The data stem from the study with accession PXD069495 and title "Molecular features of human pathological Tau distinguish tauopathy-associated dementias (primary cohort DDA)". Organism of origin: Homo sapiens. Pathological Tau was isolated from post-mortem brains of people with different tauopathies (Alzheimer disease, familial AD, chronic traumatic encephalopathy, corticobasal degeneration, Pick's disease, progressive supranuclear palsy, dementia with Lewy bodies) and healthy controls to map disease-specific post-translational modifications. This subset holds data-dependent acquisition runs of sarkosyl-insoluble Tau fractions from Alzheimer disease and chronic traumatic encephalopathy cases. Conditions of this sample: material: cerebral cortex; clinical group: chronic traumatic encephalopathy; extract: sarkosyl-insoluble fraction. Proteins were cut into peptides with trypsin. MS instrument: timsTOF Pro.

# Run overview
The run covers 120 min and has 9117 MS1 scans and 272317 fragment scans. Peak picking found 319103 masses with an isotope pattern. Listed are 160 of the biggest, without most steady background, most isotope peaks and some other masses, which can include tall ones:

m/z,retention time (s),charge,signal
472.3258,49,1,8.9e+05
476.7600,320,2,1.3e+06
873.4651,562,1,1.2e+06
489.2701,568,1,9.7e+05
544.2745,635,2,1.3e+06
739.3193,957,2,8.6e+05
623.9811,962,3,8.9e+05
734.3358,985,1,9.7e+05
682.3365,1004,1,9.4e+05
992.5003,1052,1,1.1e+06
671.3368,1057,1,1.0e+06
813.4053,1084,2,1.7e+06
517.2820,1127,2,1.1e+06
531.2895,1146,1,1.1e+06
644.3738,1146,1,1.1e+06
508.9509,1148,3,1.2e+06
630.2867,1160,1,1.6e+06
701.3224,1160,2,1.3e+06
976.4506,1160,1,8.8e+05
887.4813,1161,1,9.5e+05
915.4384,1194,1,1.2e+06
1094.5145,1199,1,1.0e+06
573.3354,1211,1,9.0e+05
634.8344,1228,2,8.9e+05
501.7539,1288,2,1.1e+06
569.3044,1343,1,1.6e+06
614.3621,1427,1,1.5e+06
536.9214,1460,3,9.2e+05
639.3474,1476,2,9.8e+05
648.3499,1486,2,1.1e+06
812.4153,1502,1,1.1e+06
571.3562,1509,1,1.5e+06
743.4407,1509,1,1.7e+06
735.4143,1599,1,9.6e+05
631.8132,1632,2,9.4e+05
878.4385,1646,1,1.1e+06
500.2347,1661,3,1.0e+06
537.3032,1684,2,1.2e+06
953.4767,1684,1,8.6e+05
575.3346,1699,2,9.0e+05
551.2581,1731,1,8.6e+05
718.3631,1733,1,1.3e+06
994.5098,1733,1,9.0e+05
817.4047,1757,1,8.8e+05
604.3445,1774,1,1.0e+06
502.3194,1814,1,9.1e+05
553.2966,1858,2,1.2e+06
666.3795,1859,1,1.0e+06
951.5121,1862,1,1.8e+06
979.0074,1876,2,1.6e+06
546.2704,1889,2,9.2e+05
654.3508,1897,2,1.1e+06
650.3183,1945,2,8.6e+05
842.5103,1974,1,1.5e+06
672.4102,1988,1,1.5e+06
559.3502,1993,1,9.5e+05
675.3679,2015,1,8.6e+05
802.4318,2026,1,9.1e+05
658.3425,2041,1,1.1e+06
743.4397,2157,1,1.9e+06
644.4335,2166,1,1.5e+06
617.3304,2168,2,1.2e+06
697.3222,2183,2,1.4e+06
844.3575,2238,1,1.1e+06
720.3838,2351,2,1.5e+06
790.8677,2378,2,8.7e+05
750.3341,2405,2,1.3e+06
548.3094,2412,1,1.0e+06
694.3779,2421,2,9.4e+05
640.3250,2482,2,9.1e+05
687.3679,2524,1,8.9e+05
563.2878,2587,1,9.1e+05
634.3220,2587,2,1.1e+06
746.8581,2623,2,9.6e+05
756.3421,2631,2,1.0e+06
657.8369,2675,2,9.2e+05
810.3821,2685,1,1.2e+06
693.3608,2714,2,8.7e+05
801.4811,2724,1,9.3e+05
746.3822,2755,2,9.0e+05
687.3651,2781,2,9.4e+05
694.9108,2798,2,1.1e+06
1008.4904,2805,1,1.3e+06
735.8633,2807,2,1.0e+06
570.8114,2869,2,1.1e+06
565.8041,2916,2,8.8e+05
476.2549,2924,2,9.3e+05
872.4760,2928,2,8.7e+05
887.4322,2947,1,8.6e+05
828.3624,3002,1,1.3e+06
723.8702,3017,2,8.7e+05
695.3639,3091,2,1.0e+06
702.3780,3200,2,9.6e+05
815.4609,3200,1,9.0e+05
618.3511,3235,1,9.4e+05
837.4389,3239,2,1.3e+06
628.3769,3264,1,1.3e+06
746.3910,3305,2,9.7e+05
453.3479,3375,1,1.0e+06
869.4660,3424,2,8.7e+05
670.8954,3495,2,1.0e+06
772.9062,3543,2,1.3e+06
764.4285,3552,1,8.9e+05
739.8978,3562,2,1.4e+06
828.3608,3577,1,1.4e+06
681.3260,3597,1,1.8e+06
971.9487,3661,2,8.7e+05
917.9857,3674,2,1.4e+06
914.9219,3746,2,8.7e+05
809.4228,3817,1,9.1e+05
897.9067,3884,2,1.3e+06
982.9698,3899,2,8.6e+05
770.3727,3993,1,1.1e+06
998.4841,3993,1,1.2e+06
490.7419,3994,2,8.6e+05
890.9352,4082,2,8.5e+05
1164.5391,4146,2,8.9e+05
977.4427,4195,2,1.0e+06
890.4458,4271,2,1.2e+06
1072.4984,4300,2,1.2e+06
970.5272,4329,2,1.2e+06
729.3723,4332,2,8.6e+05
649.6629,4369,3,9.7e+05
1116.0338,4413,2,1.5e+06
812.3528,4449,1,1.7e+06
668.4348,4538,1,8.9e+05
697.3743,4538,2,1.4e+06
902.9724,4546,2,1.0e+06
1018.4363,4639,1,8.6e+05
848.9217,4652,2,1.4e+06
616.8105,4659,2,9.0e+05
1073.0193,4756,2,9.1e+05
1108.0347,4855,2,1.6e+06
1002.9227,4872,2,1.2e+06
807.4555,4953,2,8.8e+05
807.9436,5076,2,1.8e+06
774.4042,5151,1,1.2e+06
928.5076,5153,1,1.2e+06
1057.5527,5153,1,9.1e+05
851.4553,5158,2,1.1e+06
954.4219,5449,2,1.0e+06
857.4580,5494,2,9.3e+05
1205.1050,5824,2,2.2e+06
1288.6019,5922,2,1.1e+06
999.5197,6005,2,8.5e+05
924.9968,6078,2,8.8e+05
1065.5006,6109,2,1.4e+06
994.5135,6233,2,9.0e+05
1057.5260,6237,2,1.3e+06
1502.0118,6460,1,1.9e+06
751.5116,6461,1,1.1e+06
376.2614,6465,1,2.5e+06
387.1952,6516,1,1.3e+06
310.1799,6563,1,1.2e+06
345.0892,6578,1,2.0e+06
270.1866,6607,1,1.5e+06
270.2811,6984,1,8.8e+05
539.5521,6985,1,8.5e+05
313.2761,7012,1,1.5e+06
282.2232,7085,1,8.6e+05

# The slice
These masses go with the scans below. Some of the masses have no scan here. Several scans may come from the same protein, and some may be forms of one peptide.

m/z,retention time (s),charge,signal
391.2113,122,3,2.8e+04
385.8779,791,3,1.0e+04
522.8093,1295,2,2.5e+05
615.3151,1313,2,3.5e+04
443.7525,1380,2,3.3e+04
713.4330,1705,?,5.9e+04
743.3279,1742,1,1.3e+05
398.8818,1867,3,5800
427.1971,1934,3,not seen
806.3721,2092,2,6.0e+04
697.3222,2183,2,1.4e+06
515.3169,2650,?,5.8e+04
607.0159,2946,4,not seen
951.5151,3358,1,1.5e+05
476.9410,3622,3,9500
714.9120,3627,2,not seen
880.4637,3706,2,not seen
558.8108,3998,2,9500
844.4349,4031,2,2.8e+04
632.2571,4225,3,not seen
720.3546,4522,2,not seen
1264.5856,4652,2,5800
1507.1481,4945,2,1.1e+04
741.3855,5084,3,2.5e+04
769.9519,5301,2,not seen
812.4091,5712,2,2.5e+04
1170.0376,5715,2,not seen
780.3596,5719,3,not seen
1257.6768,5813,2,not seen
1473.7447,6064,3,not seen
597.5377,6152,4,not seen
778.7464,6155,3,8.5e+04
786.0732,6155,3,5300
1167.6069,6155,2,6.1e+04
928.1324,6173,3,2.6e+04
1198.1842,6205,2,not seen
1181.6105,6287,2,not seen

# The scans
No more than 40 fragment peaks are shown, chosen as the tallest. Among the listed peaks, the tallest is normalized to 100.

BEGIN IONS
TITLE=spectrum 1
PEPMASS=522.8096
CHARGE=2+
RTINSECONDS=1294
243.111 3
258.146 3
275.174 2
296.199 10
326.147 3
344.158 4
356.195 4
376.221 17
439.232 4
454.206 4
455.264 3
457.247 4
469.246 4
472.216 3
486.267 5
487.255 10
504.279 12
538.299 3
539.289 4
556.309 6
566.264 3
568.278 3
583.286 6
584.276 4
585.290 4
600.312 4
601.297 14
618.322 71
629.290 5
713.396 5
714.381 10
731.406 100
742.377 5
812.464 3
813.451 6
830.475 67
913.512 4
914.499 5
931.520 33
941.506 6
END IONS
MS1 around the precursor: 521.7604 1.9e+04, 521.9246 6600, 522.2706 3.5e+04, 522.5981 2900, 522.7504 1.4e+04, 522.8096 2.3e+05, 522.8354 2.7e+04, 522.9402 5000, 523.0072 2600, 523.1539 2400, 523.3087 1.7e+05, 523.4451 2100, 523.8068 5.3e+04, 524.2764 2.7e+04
Rank 1: LTVINQTQK (secure, 99%)
Fragment assignments: 243.111 (internal-NQ), 258.146 (y2-NH3), 275.174 (y2), 296.199 (b3-H2O), 326.147 (internal-NQT-H2O), 344.158 (internal-NQT), 356.195 (internal-INQ), 376.221 (y3), 455.264 (internal-VINQ), 472.216 (internal-NQTQ), 486.267 (y4-H2O), 487.255 (y4-NH3), 504.279 (y4), 600.312 (y5-H2O), 601.297 (y5-NH3), 618.322 (y5), 713.396 (y6-H2O), 714.381 (y6-NH3), 731.406 (y6), 812.464 (y7-H2O), 813.451 (y7-NH3), 830.475 (y7), 913.512 (y8-H2O), 914.499 (y8-NH3), 931.520 (y8)

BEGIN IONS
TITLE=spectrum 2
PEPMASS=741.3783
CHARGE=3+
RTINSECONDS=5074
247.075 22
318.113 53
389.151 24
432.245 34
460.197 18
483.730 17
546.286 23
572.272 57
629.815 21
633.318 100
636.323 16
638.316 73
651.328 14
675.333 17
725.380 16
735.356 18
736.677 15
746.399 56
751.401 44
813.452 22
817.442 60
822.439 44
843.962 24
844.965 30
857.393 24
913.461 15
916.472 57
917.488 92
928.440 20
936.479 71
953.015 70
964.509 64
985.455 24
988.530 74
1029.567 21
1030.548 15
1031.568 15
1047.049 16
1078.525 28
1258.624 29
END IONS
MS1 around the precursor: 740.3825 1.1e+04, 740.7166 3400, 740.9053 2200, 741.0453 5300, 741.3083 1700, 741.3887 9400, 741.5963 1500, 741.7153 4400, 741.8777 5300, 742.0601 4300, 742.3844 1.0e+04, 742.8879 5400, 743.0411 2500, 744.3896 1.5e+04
Rank 1: DMAAFNERPIIFALSNPTSK (secure, 99%)
Fragment assignments: 247.075 (b2), 318.113 (b3), 389.151 (b4), 432.245 (y4), 546.286 (y5), 629.815 (b11++), 633.318 (y6), 746.399 (y7), 817.442 (y8), 843.962 (y15++), 917.488 (y16++), 953.015 (y17++), 964.509 (y9), 988.530 (y18++), 1258.624 (b11)

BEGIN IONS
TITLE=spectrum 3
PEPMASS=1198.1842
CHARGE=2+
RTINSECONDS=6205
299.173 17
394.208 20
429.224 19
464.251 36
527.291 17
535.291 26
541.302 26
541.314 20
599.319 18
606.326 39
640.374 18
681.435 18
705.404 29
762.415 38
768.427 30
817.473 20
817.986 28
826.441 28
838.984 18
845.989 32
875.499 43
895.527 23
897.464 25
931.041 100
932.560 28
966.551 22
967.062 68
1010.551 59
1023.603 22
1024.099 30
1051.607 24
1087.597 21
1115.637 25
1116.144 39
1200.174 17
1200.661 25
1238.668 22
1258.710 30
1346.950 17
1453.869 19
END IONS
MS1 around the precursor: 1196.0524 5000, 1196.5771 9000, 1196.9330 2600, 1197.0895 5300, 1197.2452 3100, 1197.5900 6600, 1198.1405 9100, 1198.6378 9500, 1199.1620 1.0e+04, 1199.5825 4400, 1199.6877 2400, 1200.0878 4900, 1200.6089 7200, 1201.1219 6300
Rank 1: NLEAIVQEIKPTALIGVAAIGGAF (secure, 98%)
Fragment assignments: 299.173 (internal-GVAA), 464.251 (y5), 535.291 (y6), 541.302 (b5), 606.326 (y7), 640.374 (b6), 705.404 (y8), 762.415 (y9), 768.427 (b7), 817.473 (b15++), 845.989 (b16++), 875.499 (y10), 895.527 (b17++), 897.464 (b8), 931.041 (b18++), 966.551 (b19++), 1010.551 (b9), 1051.607 (b21++), 1115.637 (b23++), 1116.144 (b23++ iso1)

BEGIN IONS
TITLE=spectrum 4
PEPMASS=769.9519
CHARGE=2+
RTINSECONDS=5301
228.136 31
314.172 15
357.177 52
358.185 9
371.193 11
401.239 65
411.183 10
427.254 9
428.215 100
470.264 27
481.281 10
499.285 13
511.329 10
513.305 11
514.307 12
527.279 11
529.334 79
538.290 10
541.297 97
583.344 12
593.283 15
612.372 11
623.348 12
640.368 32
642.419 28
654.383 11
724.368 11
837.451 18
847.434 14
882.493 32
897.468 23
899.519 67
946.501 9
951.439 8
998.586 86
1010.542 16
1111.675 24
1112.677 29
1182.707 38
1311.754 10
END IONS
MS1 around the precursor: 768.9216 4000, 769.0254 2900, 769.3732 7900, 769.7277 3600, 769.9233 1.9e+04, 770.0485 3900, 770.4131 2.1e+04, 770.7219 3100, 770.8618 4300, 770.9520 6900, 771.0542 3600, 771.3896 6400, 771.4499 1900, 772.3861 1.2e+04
Relative to scan 3, this peptide measures about 856.46 Da lighter. Recurring here: that scan's b5, b6, b8 and b9.
Rank 1: NLEAIVQEIKPTAL (secure, 99%)
Fragment assignments: 228.136 (b2), 314.172 (internal-LEA), 357.177 (b3), 371.193 (internal-QEI), 401.239 (y4), 411.183 (b4-NH3), 427.254 (internal-LEAI), 428.215 (b4), 470.264 (internal-IVQE), 499.285 (internal-QEIK), 511.329 (y5-H2O), 513.305 (a5), 529.334 (y5), 541.297 (b5), 583.344 (y11-NH3++), 612.372 (a6), 623.348 (b6-NH3), 640.368 (b6), 642.419 (y6), 882.493 (y8-NH3), 897.468 (b8), 899.519 (y8), 998.586 (y9), 1010.542 (b9), 1111.675 (y10), 1112.677 (y10 iso1), 1182.707 (y11), 1311.754 (y12)

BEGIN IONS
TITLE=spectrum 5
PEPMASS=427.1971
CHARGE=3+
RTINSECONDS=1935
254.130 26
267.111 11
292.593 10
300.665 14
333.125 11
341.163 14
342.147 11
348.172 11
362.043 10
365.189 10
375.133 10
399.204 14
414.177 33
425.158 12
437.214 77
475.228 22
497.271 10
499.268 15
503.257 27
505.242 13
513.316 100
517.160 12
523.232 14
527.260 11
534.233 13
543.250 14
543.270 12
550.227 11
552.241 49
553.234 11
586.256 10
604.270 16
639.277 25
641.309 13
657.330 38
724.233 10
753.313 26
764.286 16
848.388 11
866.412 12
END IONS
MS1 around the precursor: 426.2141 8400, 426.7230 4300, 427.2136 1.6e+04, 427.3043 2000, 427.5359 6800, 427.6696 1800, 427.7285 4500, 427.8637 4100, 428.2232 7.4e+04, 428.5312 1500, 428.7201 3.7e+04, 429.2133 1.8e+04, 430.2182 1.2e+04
Rank 1: FEHLNSDFDR (secure, 99%)
Fragment assignments: 414.177 (b3), 437.214 (y3), 499.268 (a4), 527.260 (b4), 534.233 (y4-H2O), 552.241 (y4), 553.234 (b9++), 639.277 (y5), 641.309 (b5), 753.313 (y6), 848.388 (y7-H2O), 866.412 (y7)

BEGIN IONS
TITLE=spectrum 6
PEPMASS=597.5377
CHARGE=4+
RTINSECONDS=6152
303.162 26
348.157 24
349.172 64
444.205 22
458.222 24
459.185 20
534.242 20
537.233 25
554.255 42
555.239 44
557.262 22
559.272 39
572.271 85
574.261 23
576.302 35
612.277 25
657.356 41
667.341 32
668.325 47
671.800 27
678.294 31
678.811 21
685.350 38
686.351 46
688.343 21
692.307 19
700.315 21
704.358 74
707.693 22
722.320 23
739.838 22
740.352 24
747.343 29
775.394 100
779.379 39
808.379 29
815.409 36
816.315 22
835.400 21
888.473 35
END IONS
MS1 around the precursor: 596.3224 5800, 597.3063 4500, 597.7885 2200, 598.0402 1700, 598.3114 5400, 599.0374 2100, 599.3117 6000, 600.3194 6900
Rank 1: QITDNIFLTTAEVIAQQVSDK plus an iron(III) ion in place of three protons (+52.911 Da), site not determined (uncertain, 40%)
Fragment assignments: 349.172 (y3), 458.222 (b4), 554.255 (b5-H2O), 555.239 (b5-NH3), 559.272 (y5-NH3), 572.271 (b5), 576.302 (y5), 657.356 (a6), 667.341 (b6-H2O), 668.325 (b6-NH3), 685.350 (b6), 686.351 (y6-H2O), 704.358 (y6), 775.394 (y7), 815.409 (b7-NH3), 888.473 (y8)

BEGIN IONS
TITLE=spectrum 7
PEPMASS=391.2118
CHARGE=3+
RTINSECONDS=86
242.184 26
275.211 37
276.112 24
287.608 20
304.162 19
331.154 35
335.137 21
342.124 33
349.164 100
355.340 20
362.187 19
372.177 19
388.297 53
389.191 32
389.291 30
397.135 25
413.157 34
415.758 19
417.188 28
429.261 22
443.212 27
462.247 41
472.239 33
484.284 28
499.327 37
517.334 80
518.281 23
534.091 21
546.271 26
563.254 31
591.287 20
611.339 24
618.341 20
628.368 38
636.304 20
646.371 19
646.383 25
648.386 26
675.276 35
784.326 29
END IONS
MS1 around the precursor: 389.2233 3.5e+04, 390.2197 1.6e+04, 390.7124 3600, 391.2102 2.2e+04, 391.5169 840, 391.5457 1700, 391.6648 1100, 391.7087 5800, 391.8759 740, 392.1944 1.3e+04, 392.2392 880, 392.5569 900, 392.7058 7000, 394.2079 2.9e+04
Rank 1: M(ox)GHALEEIKK (secure, 99%)
Fragment assignments: 275.211 (y2), 342.124 (b3), 349.164 (b4-CH4SO), 372.177 (internal-LEE), 388.297 (y3), 413.157 (b4), 415.758 (y7++), 443.212 (internal-ALEE), 462.247 (b5-CH4SO), 484.284 (y8++), 499.327 (y4-H2O), 517.334 (y4), 591.287 (b6-CH4SO), 628.368 (y5-H2O), 646.383 (y5), 784.326 (b7)

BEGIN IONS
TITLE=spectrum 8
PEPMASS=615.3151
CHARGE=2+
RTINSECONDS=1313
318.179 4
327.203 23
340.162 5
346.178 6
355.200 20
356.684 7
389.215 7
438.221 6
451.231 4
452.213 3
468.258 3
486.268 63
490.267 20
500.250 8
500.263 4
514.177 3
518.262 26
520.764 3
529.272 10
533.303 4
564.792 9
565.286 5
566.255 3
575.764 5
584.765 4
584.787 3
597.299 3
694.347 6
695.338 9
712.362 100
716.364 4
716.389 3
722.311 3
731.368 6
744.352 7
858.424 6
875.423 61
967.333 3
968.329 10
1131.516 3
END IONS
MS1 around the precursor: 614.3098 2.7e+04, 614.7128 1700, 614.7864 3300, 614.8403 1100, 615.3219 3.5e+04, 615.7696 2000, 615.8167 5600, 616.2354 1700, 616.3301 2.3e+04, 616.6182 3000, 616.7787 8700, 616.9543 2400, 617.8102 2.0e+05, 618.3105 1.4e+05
Rank 1: TAT(-h2o)VYPEPQNK (favoured, 80%); alternatively T(-h2o)ATVYPEPQNK (outside chance, 5%)
Fragment assignments for the leading candidate: 327.203 (a4), 340.162 (internal-PQN), 346.178 (internal-T(-h2o)VY), 355.200 (b4), 356.684 (y6++), 389.215 (y3), 438.221 (y7++), 452.213 (internal-PEPQ), 468.258 (y4-H2O), 486.268 (y4), 490.267 (a5), 500.250 (b5-H2O), 518.262 (b5), 520.764 (y9-NH3++), 529.272 (y9++), 564.792 (y10++), 566.255 (internal-PEPQN), 597.299 (b6-H2O), 694.347 (y6-H2O), 695.338 (y6-NH3), 712.362 (y6), 716.364 (a7), 744.352 (b7), 875.423 (y7)

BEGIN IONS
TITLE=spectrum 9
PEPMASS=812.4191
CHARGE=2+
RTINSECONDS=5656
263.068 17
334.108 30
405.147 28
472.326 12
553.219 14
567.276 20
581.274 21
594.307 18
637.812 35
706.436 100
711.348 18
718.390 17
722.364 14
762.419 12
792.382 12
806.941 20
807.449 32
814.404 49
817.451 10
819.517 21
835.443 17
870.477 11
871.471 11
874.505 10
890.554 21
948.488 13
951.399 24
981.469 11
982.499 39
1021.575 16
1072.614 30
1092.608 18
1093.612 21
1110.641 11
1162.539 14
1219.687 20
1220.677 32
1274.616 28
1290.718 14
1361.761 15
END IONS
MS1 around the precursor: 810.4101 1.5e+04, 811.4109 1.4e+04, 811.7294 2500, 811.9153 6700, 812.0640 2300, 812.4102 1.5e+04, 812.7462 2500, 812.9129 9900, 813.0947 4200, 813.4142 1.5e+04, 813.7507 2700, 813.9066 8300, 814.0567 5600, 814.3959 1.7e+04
Rank 1: DM(ox)AAFNERPIIFAL (secure, 99%)
Fragment assignments: 263.068 (b2), 334.108 (b3), 405.147 (b4), 581.274 (b10++), 637.812 (b11++), 711.348 (b12++), 951.399 (b8), 1072.614 (y9), 1219.687 (y10), 1274.616 (b11), 1290.718 (y11), 1361.761 (y12)

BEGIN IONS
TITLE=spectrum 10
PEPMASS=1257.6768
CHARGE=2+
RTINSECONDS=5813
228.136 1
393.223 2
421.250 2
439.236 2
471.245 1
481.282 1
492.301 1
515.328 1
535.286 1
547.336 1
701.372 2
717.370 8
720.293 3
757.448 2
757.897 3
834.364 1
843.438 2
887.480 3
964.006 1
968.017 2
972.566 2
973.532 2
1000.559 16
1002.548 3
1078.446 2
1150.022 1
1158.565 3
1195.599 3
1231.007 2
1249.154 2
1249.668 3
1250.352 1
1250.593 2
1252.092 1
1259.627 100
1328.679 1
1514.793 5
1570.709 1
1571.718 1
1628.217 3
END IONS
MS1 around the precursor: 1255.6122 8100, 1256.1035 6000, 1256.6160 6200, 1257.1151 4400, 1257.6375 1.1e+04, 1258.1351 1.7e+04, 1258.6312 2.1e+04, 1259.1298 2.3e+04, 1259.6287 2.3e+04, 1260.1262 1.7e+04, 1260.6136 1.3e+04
Rank 1: (pyro)-QQLNIHGLLPPSFNSQEIQVLR (probable, 90%)
Fragment assignments: 515.328 (y4), 717.370 (b6), 757.448 (y6), 757.897 (y13++), 887.480 (b8), 968.017 (y17++), 972.566 (y8), 1000.559 (b9), 1249.154 (p-NH3++), 1514.793 (y13)

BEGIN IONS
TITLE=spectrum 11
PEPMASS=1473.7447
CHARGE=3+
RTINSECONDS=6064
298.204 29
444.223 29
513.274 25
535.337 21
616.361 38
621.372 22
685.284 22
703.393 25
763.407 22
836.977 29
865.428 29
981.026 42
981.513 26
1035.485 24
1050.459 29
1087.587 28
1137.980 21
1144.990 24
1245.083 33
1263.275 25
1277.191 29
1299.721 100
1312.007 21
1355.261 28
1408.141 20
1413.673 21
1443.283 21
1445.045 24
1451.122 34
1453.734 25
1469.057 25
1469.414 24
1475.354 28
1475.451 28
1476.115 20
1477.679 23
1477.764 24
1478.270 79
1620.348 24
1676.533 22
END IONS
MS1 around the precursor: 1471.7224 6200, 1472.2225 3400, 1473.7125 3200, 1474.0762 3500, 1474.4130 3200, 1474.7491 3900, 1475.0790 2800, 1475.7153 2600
Rank 1: LALYTAC(pam)GGM(ox)NPQEC(pam)LPVILDVGTENEELLKDPLYIGLR (uncertain, 60%); alternatively YPPFLPVAFHVLFASSHTPRITFPSSQQEAQNRMSQM(ox)R (outside chance, 5%)
Fragment assignments for the leading candidate: 621.372 (y5), 836.977 (y14++), 1050.459 (b10-H2O), 1087.587 (y19++), 1355.261 (y24++)

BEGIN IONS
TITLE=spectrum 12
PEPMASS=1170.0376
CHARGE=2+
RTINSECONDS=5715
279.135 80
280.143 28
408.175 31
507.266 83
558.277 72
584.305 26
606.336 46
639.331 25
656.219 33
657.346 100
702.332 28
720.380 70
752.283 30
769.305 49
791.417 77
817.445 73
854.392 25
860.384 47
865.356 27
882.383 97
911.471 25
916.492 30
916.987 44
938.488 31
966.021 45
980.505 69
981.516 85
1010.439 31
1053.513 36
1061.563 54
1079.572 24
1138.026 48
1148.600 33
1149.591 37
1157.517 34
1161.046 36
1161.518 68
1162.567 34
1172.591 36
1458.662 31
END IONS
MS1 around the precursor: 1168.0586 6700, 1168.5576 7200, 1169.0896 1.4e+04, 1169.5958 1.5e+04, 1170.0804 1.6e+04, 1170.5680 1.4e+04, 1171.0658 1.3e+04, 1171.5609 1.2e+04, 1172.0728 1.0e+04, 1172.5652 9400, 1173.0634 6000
Rank 1: YGM(ox)NC(pam)LIQFEDFANVNAFR (secure, 99%)
Fragment assignments: 507.266 (y4), 606.336 (y5), 656.219 (b5), 720.380 (y6), 752.283 (b6-NH3), 769.305 (b6), 791.417 (y7), 854.392 (a7), 865.356 (b7-NH3), 882.383 (b7), 938.488 (y8), 1010.439 (b8), 1053.513 (y9), 1157.517 (b9), 1161.046 (p-H2O++), 1161.518 (p-NH3++)

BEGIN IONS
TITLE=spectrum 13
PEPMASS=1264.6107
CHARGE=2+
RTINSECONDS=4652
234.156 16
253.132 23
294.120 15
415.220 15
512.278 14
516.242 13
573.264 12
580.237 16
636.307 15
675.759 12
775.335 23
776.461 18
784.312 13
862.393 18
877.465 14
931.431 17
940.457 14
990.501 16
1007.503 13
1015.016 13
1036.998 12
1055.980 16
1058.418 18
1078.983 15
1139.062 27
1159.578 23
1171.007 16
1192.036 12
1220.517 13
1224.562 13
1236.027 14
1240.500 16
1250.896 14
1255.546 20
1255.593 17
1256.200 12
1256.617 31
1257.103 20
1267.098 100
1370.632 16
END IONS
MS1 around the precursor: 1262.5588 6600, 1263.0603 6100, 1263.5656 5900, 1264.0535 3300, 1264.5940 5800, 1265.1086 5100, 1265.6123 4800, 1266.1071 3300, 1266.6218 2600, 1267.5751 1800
Rank 1: unassigned

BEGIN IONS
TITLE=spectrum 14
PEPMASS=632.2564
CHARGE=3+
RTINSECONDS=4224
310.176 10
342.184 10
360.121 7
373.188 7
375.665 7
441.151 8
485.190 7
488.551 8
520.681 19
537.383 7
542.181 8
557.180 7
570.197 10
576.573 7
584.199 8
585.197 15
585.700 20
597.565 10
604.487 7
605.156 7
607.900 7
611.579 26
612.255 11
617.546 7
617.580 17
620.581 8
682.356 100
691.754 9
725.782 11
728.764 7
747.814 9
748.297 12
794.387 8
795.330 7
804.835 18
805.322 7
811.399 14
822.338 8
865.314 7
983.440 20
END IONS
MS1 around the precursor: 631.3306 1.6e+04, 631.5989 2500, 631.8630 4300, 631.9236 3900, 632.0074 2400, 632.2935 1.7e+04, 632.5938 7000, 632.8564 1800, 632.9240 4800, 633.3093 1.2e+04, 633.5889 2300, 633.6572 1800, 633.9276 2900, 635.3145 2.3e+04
Rank 1: no reliable match

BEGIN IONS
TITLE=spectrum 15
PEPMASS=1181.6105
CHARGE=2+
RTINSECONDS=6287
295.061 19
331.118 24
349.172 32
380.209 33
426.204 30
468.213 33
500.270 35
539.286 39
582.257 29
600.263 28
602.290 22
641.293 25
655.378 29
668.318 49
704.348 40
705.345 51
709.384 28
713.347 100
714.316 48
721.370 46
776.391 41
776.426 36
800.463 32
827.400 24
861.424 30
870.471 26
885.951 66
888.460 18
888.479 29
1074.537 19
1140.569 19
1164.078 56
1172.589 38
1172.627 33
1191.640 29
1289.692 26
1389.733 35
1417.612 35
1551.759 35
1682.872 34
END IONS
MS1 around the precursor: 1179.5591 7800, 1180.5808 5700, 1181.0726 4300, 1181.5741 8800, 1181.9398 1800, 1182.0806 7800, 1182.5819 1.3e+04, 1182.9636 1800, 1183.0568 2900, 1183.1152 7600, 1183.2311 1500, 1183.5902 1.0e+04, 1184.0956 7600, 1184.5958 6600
Rank 1: (fo)-QITDNIFLTTAEVIAQQVSDK (uncertain, 40%)
Fragment assignments: 349.172 (y3), 468.213 (b4-H2O), 582.257 (b5-H2O), 600.263 (b5), 713.347 (b6), 870.471 (y8-H2O), 888.479 (y8), 1389.733 (y13)

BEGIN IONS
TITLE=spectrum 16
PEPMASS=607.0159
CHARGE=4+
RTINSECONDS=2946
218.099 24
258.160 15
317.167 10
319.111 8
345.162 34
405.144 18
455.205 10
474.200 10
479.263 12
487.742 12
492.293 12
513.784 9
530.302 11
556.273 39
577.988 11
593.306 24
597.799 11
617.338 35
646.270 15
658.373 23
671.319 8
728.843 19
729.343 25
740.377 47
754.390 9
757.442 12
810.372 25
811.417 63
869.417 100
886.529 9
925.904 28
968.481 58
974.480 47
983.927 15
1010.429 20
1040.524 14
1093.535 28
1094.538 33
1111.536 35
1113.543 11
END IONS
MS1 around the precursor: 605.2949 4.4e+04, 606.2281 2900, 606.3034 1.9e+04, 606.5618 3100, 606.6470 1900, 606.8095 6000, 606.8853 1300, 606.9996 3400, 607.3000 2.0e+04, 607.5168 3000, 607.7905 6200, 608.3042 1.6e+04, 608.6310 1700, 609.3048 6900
Rank 1: VWC(pam)DGC(pam)YDMVHYGHSNQLR (secure, 99%)
Fragment assignments: 258.160 (a2), 487.742 (y8++), 530.302 (y4), 556.273 (y9++), 617.338 (y5), 671.319 (y11++), 728.843 (y12++), 729.343 (y12++ iso1), 754.390 (y6), 810.372 (y13++), 811.417 (y7), 925.904 (y15++), 974.480 (y8), 1093.535 (y9-H2O), 1094.538 (y9-H2O iso1), 1111.536 (y9)

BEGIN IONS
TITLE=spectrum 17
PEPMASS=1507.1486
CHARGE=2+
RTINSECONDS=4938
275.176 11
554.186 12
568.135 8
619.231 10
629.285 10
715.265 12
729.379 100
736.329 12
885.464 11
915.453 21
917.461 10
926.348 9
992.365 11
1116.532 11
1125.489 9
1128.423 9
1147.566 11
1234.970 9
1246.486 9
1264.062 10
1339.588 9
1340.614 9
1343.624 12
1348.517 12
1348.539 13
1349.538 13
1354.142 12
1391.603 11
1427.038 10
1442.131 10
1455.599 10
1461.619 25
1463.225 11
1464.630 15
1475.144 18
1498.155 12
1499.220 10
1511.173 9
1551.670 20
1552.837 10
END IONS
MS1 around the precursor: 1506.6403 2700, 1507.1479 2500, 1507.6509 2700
Rank 1: SQM(ox)YSTDYDQILPDC(pam)YSWPEEVQK picked at isotope +1 (probable, 90%)
Fragment assignments: 275.176 (y2), 729.379 (y6), 915.453 (y7), 992.365 (b8), 1339.588 (y10), 1348.539 (b11), 1349.538 (b11 iso1), 1461.619 (b12), 1498.155 (p-NH3++), 1551.670 (y12)

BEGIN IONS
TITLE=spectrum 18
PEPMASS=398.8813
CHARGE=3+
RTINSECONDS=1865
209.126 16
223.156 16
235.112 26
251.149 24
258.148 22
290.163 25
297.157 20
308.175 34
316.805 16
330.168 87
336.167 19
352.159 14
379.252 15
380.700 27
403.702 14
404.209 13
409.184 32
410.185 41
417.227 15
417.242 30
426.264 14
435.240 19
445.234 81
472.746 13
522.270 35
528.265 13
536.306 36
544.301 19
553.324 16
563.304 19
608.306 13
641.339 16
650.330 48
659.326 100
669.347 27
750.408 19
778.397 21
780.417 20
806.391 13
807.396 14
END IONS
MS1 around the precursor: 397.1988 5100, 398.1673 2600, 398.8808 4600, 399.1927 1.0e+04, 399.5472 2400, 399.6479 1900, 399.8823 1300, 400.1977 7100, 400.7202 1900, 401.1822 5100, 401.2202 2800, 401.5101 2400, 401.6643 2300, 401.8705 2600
Rank 1: HIGHVDFLEK (secure, 98%)
Fragment assignments: 223.156 (a2), 251.149 (b2), 258.148 (y2-H2O), 290.163 (b3-H2O), 308.175 (b3), 330.168 (b6++), 352.159 (internal-HVD), 403.702 (b7++), 409.184 (internal-GHVD), 445.234 (b4), 472.746 (y8++), 536.306 (y4), 544.301 (b5), 659.326 (b6), 750.408 (y6), 778.397 (a7), 806.391 (b7)

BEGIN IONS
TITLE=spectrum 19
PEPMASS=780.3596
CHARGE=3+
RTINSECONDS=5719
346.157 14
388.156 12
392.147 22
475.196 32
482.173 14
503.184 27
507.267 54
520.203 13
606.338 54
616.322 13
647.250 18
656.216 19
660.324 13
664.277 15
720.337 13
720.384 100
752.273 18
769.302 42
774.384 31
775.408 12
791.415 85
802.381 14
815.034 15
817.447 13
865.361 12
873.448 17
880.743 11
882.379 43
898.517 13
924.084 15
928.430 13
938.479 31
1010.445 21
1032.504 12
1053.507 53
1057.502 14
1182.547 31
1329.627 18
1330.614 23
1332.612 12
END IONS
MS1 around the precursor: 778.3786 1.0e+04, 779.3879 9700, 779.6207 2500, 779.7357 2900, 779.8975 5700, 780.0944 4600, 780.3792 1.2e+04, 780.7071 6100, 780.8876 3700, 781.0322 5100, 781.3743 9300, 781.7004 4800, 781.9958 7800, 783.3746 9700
The same neutral mass as scan 12, in a different charge state and at about the same time. The peaks in common include that scan's b7, b8, y4, y5, y6, y7, y8 and y9.
Rank 1: YGM(ox)NC(pam)LIQFEDFANVNAFR (secure, 99%)
Fragment assignments: 392.147 (internal-FED), 482.173 (b4), 507.267 (y4), 520.203 (internal-QFED), 606.338 (y5), 656.216 (b5), 720.337 (y12-H2O++), 720.384 (y6), 752.273 (b6-NH3), 769.302 (b6), 774.384 (y7-NH3), 791.415 (y7), 865.361 (b7-NH3), 882.379 (b7), 938.479 (y8), 1010.445 (b8), 1053.507 (y9), 1182.547 (y10), 1329.627 (y11)

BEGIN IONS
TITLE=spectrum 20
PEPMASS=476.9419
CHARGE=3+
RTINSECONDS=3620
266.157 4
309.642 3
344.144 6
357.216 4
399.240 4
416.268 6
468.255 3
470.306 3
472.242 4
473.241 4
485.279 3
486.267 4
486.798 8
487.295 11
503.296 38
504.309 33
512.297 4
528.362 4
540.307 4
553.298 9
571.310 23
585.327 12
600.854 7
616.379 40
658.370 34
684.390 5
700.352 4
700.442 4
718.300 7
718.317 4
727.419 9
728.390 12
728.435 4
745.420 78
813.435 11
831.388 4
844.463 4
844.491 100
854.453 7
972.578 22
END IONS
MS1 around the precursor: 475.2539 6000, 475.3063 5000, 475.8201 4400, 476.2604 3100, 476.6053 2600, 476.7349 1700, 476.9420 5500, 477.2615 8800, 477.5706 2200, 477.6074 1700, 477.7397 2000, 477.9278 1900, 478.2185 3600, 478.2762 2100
Rank 1: LDDLKVELSQLR (secure, 99%)
Fragment assignments: 344.144 (b3), 357.216 (internal-DLK), 399.240 (y3-NH3), 416.268 (y3), 472.242 (internal-DDLK), 485.279 (y4-H2O), 486.267 (y4-NH3), 486.798 (y8++), 503.296 (y4), 571.310 (b10++), 585.327 (b5), 600.854 (y10++), 616.379 (y5), 658.370 (y11++), 684.390 (b6), 727.419 (y6-H2O), 728.390 (y6-NH3), 745.420 (y6), 813.435 (b7), 844.491 (y7), 972.578 (y8)

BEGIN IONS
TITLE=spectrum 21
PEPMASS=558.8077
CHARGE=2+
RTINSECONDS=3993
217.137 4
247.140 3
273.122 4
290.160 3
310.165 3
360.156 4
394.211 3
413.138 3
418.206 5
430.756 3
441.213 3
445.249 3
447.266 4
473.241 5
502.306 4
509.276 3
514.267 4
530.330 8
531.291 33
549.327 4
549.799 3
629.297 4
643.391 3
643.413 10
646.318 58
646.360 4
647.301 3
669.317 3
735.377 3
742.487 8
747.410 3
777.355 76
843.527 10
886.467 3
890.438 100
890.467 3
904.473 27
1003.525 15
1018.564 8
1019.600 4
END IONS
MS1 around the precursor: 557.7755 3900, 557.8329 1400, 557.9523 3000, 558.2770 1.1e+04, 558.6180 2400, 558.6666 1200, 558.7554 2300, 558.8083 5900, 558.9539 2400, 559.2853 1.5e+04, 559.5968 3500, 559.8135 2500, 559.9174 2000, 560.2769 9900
Rank 1: LLLMDLQDR (secure, 99%)
Fragment assignments: 273.122 (y2-NH3), 418.206 (y3), 473.241 (internal-LLMD), 514.267 (y4-NH3), 531.291 (y4), 549.799 (p-H2O++), 629.297 (y5-NH3), 646.318 (y5), 777.355 (y6), 890.438 (y7), 1003.525 (y8)

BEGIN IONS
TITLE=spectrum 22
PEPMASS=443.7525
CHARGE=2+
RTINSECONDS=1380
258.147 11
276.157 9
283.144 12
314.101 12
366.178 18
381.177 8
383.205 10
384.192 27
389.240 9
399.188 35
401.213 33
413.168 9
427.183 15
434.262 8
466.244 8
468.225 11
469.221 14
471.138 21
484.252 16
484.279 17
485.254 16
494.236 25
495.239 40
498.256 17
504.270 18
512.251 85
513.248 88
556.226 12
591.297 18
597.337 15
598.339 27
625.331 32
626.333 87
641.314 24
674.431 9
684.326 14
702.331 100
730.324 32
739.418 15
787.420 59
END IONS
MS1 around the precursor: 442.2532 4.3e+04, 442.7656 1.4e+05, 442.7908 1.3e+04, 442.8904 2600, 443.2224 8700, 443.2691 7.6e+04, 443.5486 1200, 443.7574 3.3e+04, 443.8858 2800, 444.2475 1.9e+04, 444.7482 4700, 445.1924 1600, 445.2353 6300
Rank 1: VLT(-h2o)SDIEK (uncertain, 40%)
Fragment assignments: 258.147 (y2-H2O), 276.157 (y2), 389.240 (y3), 498.256 (b5), 504.270 (y4), 591.297 (y5), 787.420 (y7)

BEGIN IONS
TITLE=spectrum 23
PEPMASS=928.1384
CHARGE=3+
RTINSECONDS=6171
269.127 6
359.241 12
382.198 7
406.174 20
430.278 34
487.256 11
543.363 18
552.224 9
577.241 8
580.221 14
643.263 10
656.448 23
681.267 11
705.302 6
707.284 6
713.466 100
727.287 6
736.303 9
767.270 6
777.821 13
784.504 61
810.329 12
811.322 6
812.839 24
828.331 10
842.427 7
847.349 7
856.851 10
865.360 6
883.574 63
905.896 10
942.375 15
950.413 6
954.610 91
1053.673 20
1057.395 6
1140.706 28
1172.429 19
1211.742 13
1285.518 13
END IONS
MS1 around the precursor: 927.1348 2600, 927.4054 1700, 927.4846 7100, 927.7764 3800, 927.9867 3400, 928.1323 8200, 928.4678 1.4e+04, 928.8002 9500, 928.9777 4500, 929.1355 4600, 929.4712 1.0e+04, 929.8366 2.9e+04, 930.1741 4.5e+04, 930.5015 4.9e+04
Rank 1: NQYC(pam)TFNDDIQGTASVAVAGLLAALR (secure, 99%)
Fragment assignments: 359.241 (y3), 406.174 (b3), 430.278 (y4), 543.363 (y5), 552.224 (a4), 580.221 (b4), 656.448 (y6), 681.267 (b5), 713.466 (y7), 784.504 (y8), 810.329 (b6-H2O), 811.322 (b6-NH3), 828.331 (b6), 883.574 (y9), 942.375 (b7), 954.610 (y10), 1053.673 (y11), 1057.395 (b8), 1140.706 (y12), 1172.429 (b9), 1211.742 (y13), 1285.518 (b10)

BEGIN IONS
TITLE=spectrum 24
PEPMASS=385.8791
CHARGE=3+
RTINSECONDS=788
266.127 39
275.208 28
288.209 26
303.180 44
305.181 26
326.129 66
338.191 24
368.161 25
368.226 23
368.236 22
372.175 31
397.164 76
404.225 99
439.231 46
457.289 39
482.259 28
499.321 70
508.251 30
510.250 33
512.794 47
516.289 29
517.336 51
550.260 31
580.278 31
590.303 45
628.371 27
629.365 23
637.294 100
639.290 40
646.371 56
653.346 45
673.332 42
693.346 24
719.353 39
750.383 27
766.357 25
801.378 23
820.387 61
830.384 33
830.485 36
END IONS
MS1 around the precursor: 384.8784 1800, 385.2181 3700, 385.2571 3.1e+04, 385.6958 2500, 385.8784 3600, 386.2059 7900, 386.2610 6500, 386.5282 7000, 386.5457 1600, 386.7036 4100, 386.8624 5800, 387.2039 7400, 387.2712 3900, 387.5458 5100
Against scan 7, the neutral mass is about 16.00 Da lighter. The peaks in common include that scan's y2, y4 and y5. Shifted by that mass: scan 7's b3 to 326.129, b4 to 397.164.
Rank 1: MGHALEEIKK (secure, 99%)
Fragment assignments: 275.208 (y2), 326.129 (b3), 372.175 (internal-LEE), 397.164 (b4), 499.321 (y4-H2O), 510.250 (b5), 512.794 (y9++), 517.336 (y4), 628.371 (y5-H2O), 639.290 (b6), 646.371 (y5), 830.485 (y7)

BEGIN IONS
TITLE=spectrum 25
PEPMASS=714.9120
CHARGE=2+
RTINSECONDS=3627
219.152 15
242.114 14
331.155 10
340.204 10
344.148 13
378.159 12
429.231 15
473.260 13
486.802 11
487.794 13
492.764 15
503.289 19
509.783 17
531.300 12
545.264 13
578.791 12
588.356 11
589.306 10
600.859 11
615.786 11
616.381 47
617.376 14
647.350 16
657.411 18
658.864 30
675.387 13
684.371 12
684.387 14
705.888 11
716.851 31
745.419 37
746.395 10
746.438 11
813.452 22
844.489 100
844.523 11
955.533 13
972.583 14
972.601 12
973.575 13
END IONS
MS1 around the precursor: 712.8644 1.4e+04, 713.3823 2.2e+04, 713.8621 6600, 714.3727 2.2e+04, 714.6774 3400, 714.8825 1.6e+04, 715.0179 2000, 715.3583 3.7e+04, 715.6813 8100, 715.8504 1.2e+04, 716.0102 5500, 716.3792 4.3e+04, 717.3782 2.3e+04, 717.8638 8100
Same neutral mass as scan 20, in a different charge state and at about the same time. Recurring here: that scan's b6, y4, y5, y6, y7, y8, y8++ and y10++.
Rank 1: LDDLKVELSQLR (secure, 99%)
Fragment assignments: 344.148 (b3), 486.802 (y8++), 503.289 (y4), 600.859 (y10++), 616.381 (y5), 684.387 (b6), 705.888 (p-H2O++), 745.419 (y6), 844.489 (y7), 972.583 (y8)

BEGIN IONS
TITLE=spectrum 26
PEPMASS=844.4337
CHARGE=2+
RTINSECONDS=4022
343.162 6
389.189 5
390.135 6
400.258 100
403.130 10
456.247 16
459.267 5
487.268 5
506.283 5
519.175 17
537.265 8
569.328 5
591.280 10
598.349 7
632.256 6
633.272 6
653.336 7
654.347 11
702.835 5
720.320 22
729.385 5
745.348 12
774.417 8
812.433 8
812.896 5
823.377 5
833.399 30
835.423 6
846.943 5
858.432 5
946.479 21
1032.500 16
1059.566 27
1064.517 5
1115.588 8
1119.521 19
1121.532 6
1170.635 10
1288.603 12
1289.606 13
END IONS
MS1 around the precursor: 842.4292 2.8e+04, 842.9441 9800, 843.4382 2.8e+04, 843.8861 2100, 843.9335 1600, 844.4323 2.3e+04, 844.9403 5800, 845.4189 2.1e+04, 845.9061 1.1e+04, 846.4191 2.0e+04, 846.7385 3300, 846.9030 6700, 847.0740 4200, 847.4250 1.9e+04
Rank 1: LGLGDLGC(pam)NGM(ox)GIPVGK (favoured, 80%)
Fragment assignments: 343.162 (internal-GLGD), 400.258 (y4), 456.247 (b5), 569.328 (b6), 702.835 (y14++), 774.417 (y8), 812.433 (p-CH4SO++), 835.423 (p-H2O++), 1119.521 (y11), 1288.603 (b13), 1289.606 (b13 iso1)

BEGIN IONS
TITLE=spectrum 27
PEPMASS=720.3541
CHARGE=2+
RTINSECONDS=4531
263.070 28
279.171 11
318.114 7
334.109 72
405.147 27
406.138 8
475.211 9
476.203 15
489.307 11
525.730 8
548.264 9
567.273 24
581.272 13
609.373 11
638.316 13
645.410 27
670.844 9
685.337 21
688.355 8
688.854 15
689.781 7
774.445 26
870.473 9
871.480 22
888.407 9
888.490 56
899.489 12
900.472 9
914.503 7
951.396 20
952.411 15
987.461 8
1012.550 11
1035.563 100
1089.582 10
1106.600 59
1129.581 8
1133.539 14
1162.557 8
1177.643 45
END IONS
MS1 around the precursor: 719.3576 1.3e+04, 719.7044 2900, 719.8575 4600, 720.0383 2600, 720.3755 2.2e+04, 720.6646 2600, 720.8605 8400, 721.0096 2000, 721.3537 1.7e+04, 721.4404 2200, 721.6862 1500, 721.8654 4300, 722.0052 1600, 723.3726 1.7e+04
Relative to scan 9, this peptide measures about 184.13 Da lighter. The peaks in common include scan 9's b2, b3, b4, b8 and b10++. Moved by the same mass: that scan's y9 to 888.490 (y7 here), y10 to 1035.563 (y8 here), y11 to 1106.600 (y9 here), y12 to 1177.643 (y10 here).
Rank 1: DM(ox)AAFNERPIIF (secure, 99%)
Fragment assignments: 263.070 (b2), 279.171 (y2), 334.109 (b3), 405.147 (b4), 476.203 (b8++), 489.307 (y4), 581.272 (b10++), 645.410 (y5), 688.355 (p-CH4SO++), 774.445 (y6), 870.473 (y7-H2O), 871.480 (y7-NH3), 888.490 (y7), 951.396 (b8), 1035.563 (y8), 1089.582 (y9-NH3), 1106.600 (y9), 1177.643 (y10)

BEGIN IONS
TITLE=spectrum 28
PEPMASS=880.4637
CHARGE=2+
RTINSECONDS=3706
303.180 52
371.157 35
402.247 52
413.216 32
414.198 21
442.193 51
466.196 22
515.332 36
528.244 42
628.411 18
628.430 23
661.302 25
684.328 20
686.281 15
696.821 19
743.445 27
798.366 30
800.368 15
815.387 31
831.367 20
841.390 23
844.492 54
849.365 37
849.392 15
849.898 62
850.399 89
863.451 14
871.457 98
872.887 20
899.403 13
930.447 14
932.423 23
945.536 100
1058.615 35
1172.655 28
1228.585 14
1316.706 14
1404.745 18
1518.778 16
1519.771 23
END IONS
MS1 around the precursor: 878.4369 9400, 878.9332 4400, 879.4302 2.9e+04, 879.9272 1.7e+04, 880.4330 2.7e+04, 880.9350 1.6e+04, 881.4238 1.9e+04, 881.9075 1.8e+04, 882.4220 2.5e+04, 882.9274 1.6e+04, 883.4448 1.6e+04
Rank 1: QIDSGSNLTTDLIVQR (secure, 99%)
Fragment assignments: 303.180 (y2), 402.247 (y3), 515.332 (y4), 628.411 (y5), 743.445 (y6), 798.366 (b8-NH3), 815.387 (b8), 844.492 (y7), 871.457 (p-H2O++), 899.403 (b9-NH3), 945.536 (y8), 1058.615 (y9), 1172.655 (y10), 1228.585 (b12-NH3), 1316.706 (y12), 1518.778 (y14), 1519.771 (y14 iso1)

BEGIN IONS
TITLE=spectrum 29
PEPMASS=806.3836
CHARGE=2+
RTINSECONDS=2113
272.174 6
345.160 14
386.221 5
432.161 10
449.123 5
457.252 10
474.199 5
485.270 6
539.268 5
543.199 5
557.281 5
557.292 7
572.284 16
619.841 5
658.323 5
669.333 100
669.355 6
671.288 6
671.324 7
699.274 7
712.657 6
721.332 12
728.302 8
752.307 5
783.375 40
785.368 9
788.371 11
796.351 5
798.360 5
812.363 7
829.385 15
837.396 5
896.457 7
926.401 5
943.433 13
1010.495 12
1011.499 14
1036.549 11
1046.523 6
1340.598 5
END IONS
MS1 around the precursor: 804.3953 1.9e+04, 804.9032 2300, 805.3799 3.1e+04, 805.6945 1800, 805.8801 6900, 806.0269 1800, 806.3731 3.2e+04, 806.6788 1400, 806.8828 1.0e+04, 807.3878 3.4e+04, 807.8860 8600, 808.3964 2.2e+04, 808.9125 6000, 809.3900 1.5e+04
Rank 1: GLC(pam)EQNLNPDANPR (secure, 99%)
Fragment assignments: 272.174 (y2), 345.160 (b3), 386.221 (y3), 457.252 (y4), 474.199 (b4), 572.284 (y5), 669.333 (y6), 699.274 (b6-NH3), 721.332 (y12++), 783.375 (y7), 812.363 (b7-NH3), 829.385 (b7), 896.457 (y8), 926.401 (b8-NH3), 943.433 (b8), 1010.495 (y9), 1011.499 (y9 iso1), 1340.598 (b12)

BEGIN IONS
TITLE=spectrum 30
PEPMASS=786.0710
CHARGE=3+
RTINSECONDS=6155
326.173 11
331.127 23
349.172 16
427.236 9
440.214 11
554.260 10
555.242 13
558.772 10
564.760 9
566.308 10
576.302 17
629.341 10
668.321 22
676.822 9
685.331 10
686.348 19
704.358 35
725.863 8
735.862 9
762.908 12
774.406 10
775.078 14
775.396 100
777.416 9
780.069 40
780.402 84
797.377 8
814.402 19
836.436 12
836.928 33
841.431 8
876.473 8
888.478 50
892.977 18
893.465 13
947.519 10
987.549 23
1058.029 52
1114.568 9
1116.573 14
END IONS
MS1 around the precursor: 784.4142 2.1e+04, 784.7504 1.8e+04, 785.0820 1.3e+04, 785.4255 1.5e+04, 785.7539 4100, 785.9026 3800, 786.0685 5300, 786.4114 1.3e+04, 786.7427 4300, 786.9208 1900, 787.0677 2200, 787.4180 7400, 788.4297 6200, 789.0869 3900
Rank 1: QITDNIFLTTAEVIAQQVSDK and a sodium ion in place of a proton (+21.982 Da), position not fixed by the fragments (probable, 90%)
Fragment assignments: 326.173 (b3-NH3), 331.127 (internal-TDN), 349.172 (y3), 440.214 (b4-H2O), 554.260 (b5-H2O), 555.242 (b5-NH3), 576.302 (y5), 668.321 (b6-NH3), 686.348 (y6-H2O), 704.358 (y6), 762.908 (y14++), 775.396 (y7), 780.069 (p-H2O+++), 780.402 (p-NH3+++), 814.402 (b7-H2O), 836.436 (y15++), 888.478 (y8), 892.977 (y16++), 987.549 (y9), 1058.029 (y19++), 1114.568 (y20++)

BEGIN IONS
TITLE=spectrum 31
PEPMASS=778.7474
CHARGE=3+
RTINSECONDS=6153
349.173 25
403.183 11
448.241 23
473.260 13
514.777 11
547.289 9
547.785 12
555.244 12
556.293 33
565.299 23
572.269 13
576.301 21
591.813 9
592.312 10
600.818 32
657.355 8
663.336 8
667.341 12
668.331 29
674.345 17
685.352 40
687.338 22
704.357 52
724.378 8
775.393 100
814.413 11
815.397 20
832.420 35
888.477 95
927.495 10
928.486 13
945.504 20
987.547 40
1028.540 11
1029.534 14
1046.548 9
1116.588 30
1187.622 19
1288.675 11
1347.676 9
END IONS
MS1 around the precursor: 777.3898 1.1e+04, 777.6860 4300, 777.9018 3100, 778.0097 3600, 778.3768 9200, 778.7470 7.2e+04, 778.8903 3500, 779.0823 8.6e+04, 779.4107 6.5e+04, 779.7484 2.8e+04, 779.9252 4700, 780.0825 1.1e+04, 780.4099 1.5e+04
Compared with scan 30, this peptide measures about 21.97 Da lighter. Recurring here: scan 30's y3, y5, y6, y7, y8 and y9.
Rank 1: QITDNIFLTTAEVIAQQVSDK (secure, 99%)
Fragment assignments: 349.173 (y3), 403.183 (internal-TTAE), 448.241 (y4), 555.244 (b5-NH3), 572.269 (b5), 576.301 (y5), 657.355 (a6), 667.341 (b6-H2O), 668.331 (b6-NH3), 685.352 (b6), 687.338 (y6-NH3), 704.357 (y6), 775.393 (y7), 814.413 (b7-H2O), 815.397 (b7-NH3), 832.420 (b7), 888.477 (y8), 927.495 (b8-H2O), 928.486 (b8-NH3), 945.504 (b8), 987.547 (y9), 1028.540 (b9-H2O), 1029.534 (b9-NH3), 1046.548 (b9), 1116.588 (y10), 1187.622 (y11), 1288.675 (y12), 1347.676 (b12)

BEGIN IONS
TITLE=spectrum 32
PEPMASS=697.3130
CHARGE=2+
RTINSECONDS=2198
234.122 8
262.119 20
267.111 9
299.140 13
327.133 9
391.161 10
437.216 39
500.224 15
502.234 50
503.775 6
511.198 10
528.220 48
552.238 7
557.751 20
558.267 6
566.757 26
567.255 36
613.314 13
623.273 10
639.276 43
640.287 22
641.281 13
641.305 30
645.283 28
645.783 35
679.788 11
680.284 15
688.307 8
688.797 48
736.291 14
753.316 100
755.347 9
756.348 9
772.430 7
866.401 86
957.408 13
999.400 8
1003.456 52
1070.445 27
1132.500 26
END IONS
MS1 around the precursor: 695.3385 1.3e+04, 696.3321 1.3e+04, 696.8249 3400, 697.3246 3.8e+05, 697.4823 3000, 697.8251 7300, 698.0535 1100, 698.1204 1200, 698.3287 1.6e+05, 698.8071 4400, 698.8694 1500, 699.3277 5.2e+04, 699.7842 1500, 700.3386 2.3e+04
Against scan 5, this peptide measures about 114.04 Da heavier. Shared peaks include scan 5's y3, y4, y5, y6 and y7. Shifted by that mass: that scan's b3 to 528.220 (b4 here), b4 to 641.305 (b5 here), b5 to 755.347 (b6 here).
Rank 1: NFEHLNSDFDR (secure, 99%)
Fragment assignments: 234.122 (a2), 262.119 (b2), 267.111 (internal-EH), 391.161 (b3), 437.216 (y3), 500.224 (a4), 502.234 (y8++), 511.198 (b4-NH3), 528.220 (b4), 552.238 (y4), 557.751 (y9-H2O++), 566.757 (y9++), 567.255 (y9++ iso1), 639.276 (y5), 640.287 (y10++), 641.305 (b5), 688.307 (p-H2O++), 688.797 (p-NH3++), 736.291 (y6-NH3), 753.316 (y6), 755.347 (b6), 866.401 (y7), 957.408 (b8), 1003.456 (y8), 1132.500 (y9)

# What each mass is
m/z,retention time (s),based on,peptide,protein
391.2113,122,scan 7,M(ox)GHALEEIKK,KHDRBS3
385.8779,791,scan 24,MGHALEEIKK,KHDRBS3
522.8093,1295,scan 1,LTVINQTQK,RPL35
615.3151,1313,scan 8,TAT(-h2o)VYPEPQNK (site uncertain),ME1
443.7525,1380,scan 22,VLT(-h2o)SDIEK (only a guess),"ME1, if the peptide is right"
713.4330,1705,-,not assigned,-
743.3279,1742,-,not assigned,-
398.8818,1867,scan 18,HIGHVDFLEK,PCYT2
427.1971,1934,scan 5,FEHLNSDFDR,ME1
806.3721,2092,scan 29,GLC(pam)EQNLNPDANPR,DLGAP4
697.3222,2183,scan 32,NFEHLNSDFDR,ME1
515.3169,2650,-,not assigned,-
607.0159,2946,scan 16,VWC(pam)DGC(pam)YDMVHYGHSNQLR,PCYT2
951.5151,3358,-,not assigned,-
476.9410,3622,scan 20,LDDLKVELSQLR,RPL35
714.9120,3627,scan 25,LDDLKVELSQLR,RPL35
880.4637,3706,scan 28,QIDSGSNLTTDLIVQR,PCYT2
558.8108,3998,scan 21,LLLMDLQDR,ME1
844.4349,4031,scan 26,LGLGDLGC(pam)NGM(ox)GIPVGK (uncertain),"ME1, if the peptide is right"
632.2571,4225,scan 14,not assigned,-
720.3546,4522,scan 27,DM(ox)AAFNERPIIF,ME1
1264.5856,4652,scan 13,not assigned,-
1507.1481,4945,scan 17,SQM(ox)YSTDYDQILPDC(pam)YSWPEEVQK picked at isotope +1,ME1
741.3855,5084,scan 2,DMAAFNERPIIFALSNPTSK,ME1
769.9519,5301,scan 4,NLEAIVQEIKPTAL,ME1
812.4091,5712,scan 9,DM(ox)AAFNERPIIFAL,ME1
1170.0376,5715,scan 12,YGM(ox)NC(pam)LIQFEDFANVNAFR,ME1
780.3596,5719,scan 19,YGM(ox)NC(pam)LIQFEDFANVNAFR,ME1
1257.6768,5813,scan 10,(pyro)-QQLNIHGLLPPSFNSQEIQVLR,ME1
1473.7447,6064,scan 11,LALYTAC(pam)GGM(ox)NPQEC(pam)LPVILDVGTENEELLKDPLYIGLR (uncertain),"ME1, if the peptide is right"
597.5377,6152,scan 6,"QITDNIFLTTAEVIAQQVSDK, carrying an iron(III) ion in place of three protons (+52.911 Da) at an undetermined site (only a guess)","ME1, if the peptide is right"
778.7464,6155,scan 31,QITDNIFLTTAEVIAQQVSDK,ME1
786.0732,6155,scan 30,QITDNIFLTTAEVIAQQVSDK + a sodium ion in place of a proton (+21.982 Da) (site open),ME1
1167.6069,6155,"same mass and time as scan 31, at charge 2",QITDNIFLTTAEVIAQQVSDK,ME1
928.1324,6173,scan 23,NQYC(pam)TFNDDIQGTASVAVAGLLAALR,ME1
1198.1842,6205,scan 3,NLEAIVQEIKPTALIGVAAIGGAF,ME1
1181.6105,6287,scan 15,(fo)-QITDNIFLTTAEVIAQQVSDK (only a guess),"ME1, if the peptide is right"

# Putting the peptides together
- Scans 1, 20 and 25: 2 peptides of Large ribosomal subunit protein uL29 (RPL35, P42766). These scans cover residues 21-32 and 58-66 of its 123 residues.
- Scans 2, 3, 4, 5, 8, 9, 10, 12, 17, 19, 21, 23, 27, 30, 31 and 32: 14 peptides of NADP-dependent malic enzyme (ME1, P48163). These scans cover residues 36-57, 61-71, 73-81, 236-254, 261-286, 363-386, 393-412, 472-492, 526-536 and 542-565 of its 572 residues. Scans 6, 11, 15, 22 and 26 may belong here too.
- Scans 16, 18 and 28: 3 peptides of Ethanolamine-phosphate cytidylyltransferase (PCYT2, Q99447). These scans cover residues 25-43, 226-235 and 333-348 of its 389 residues.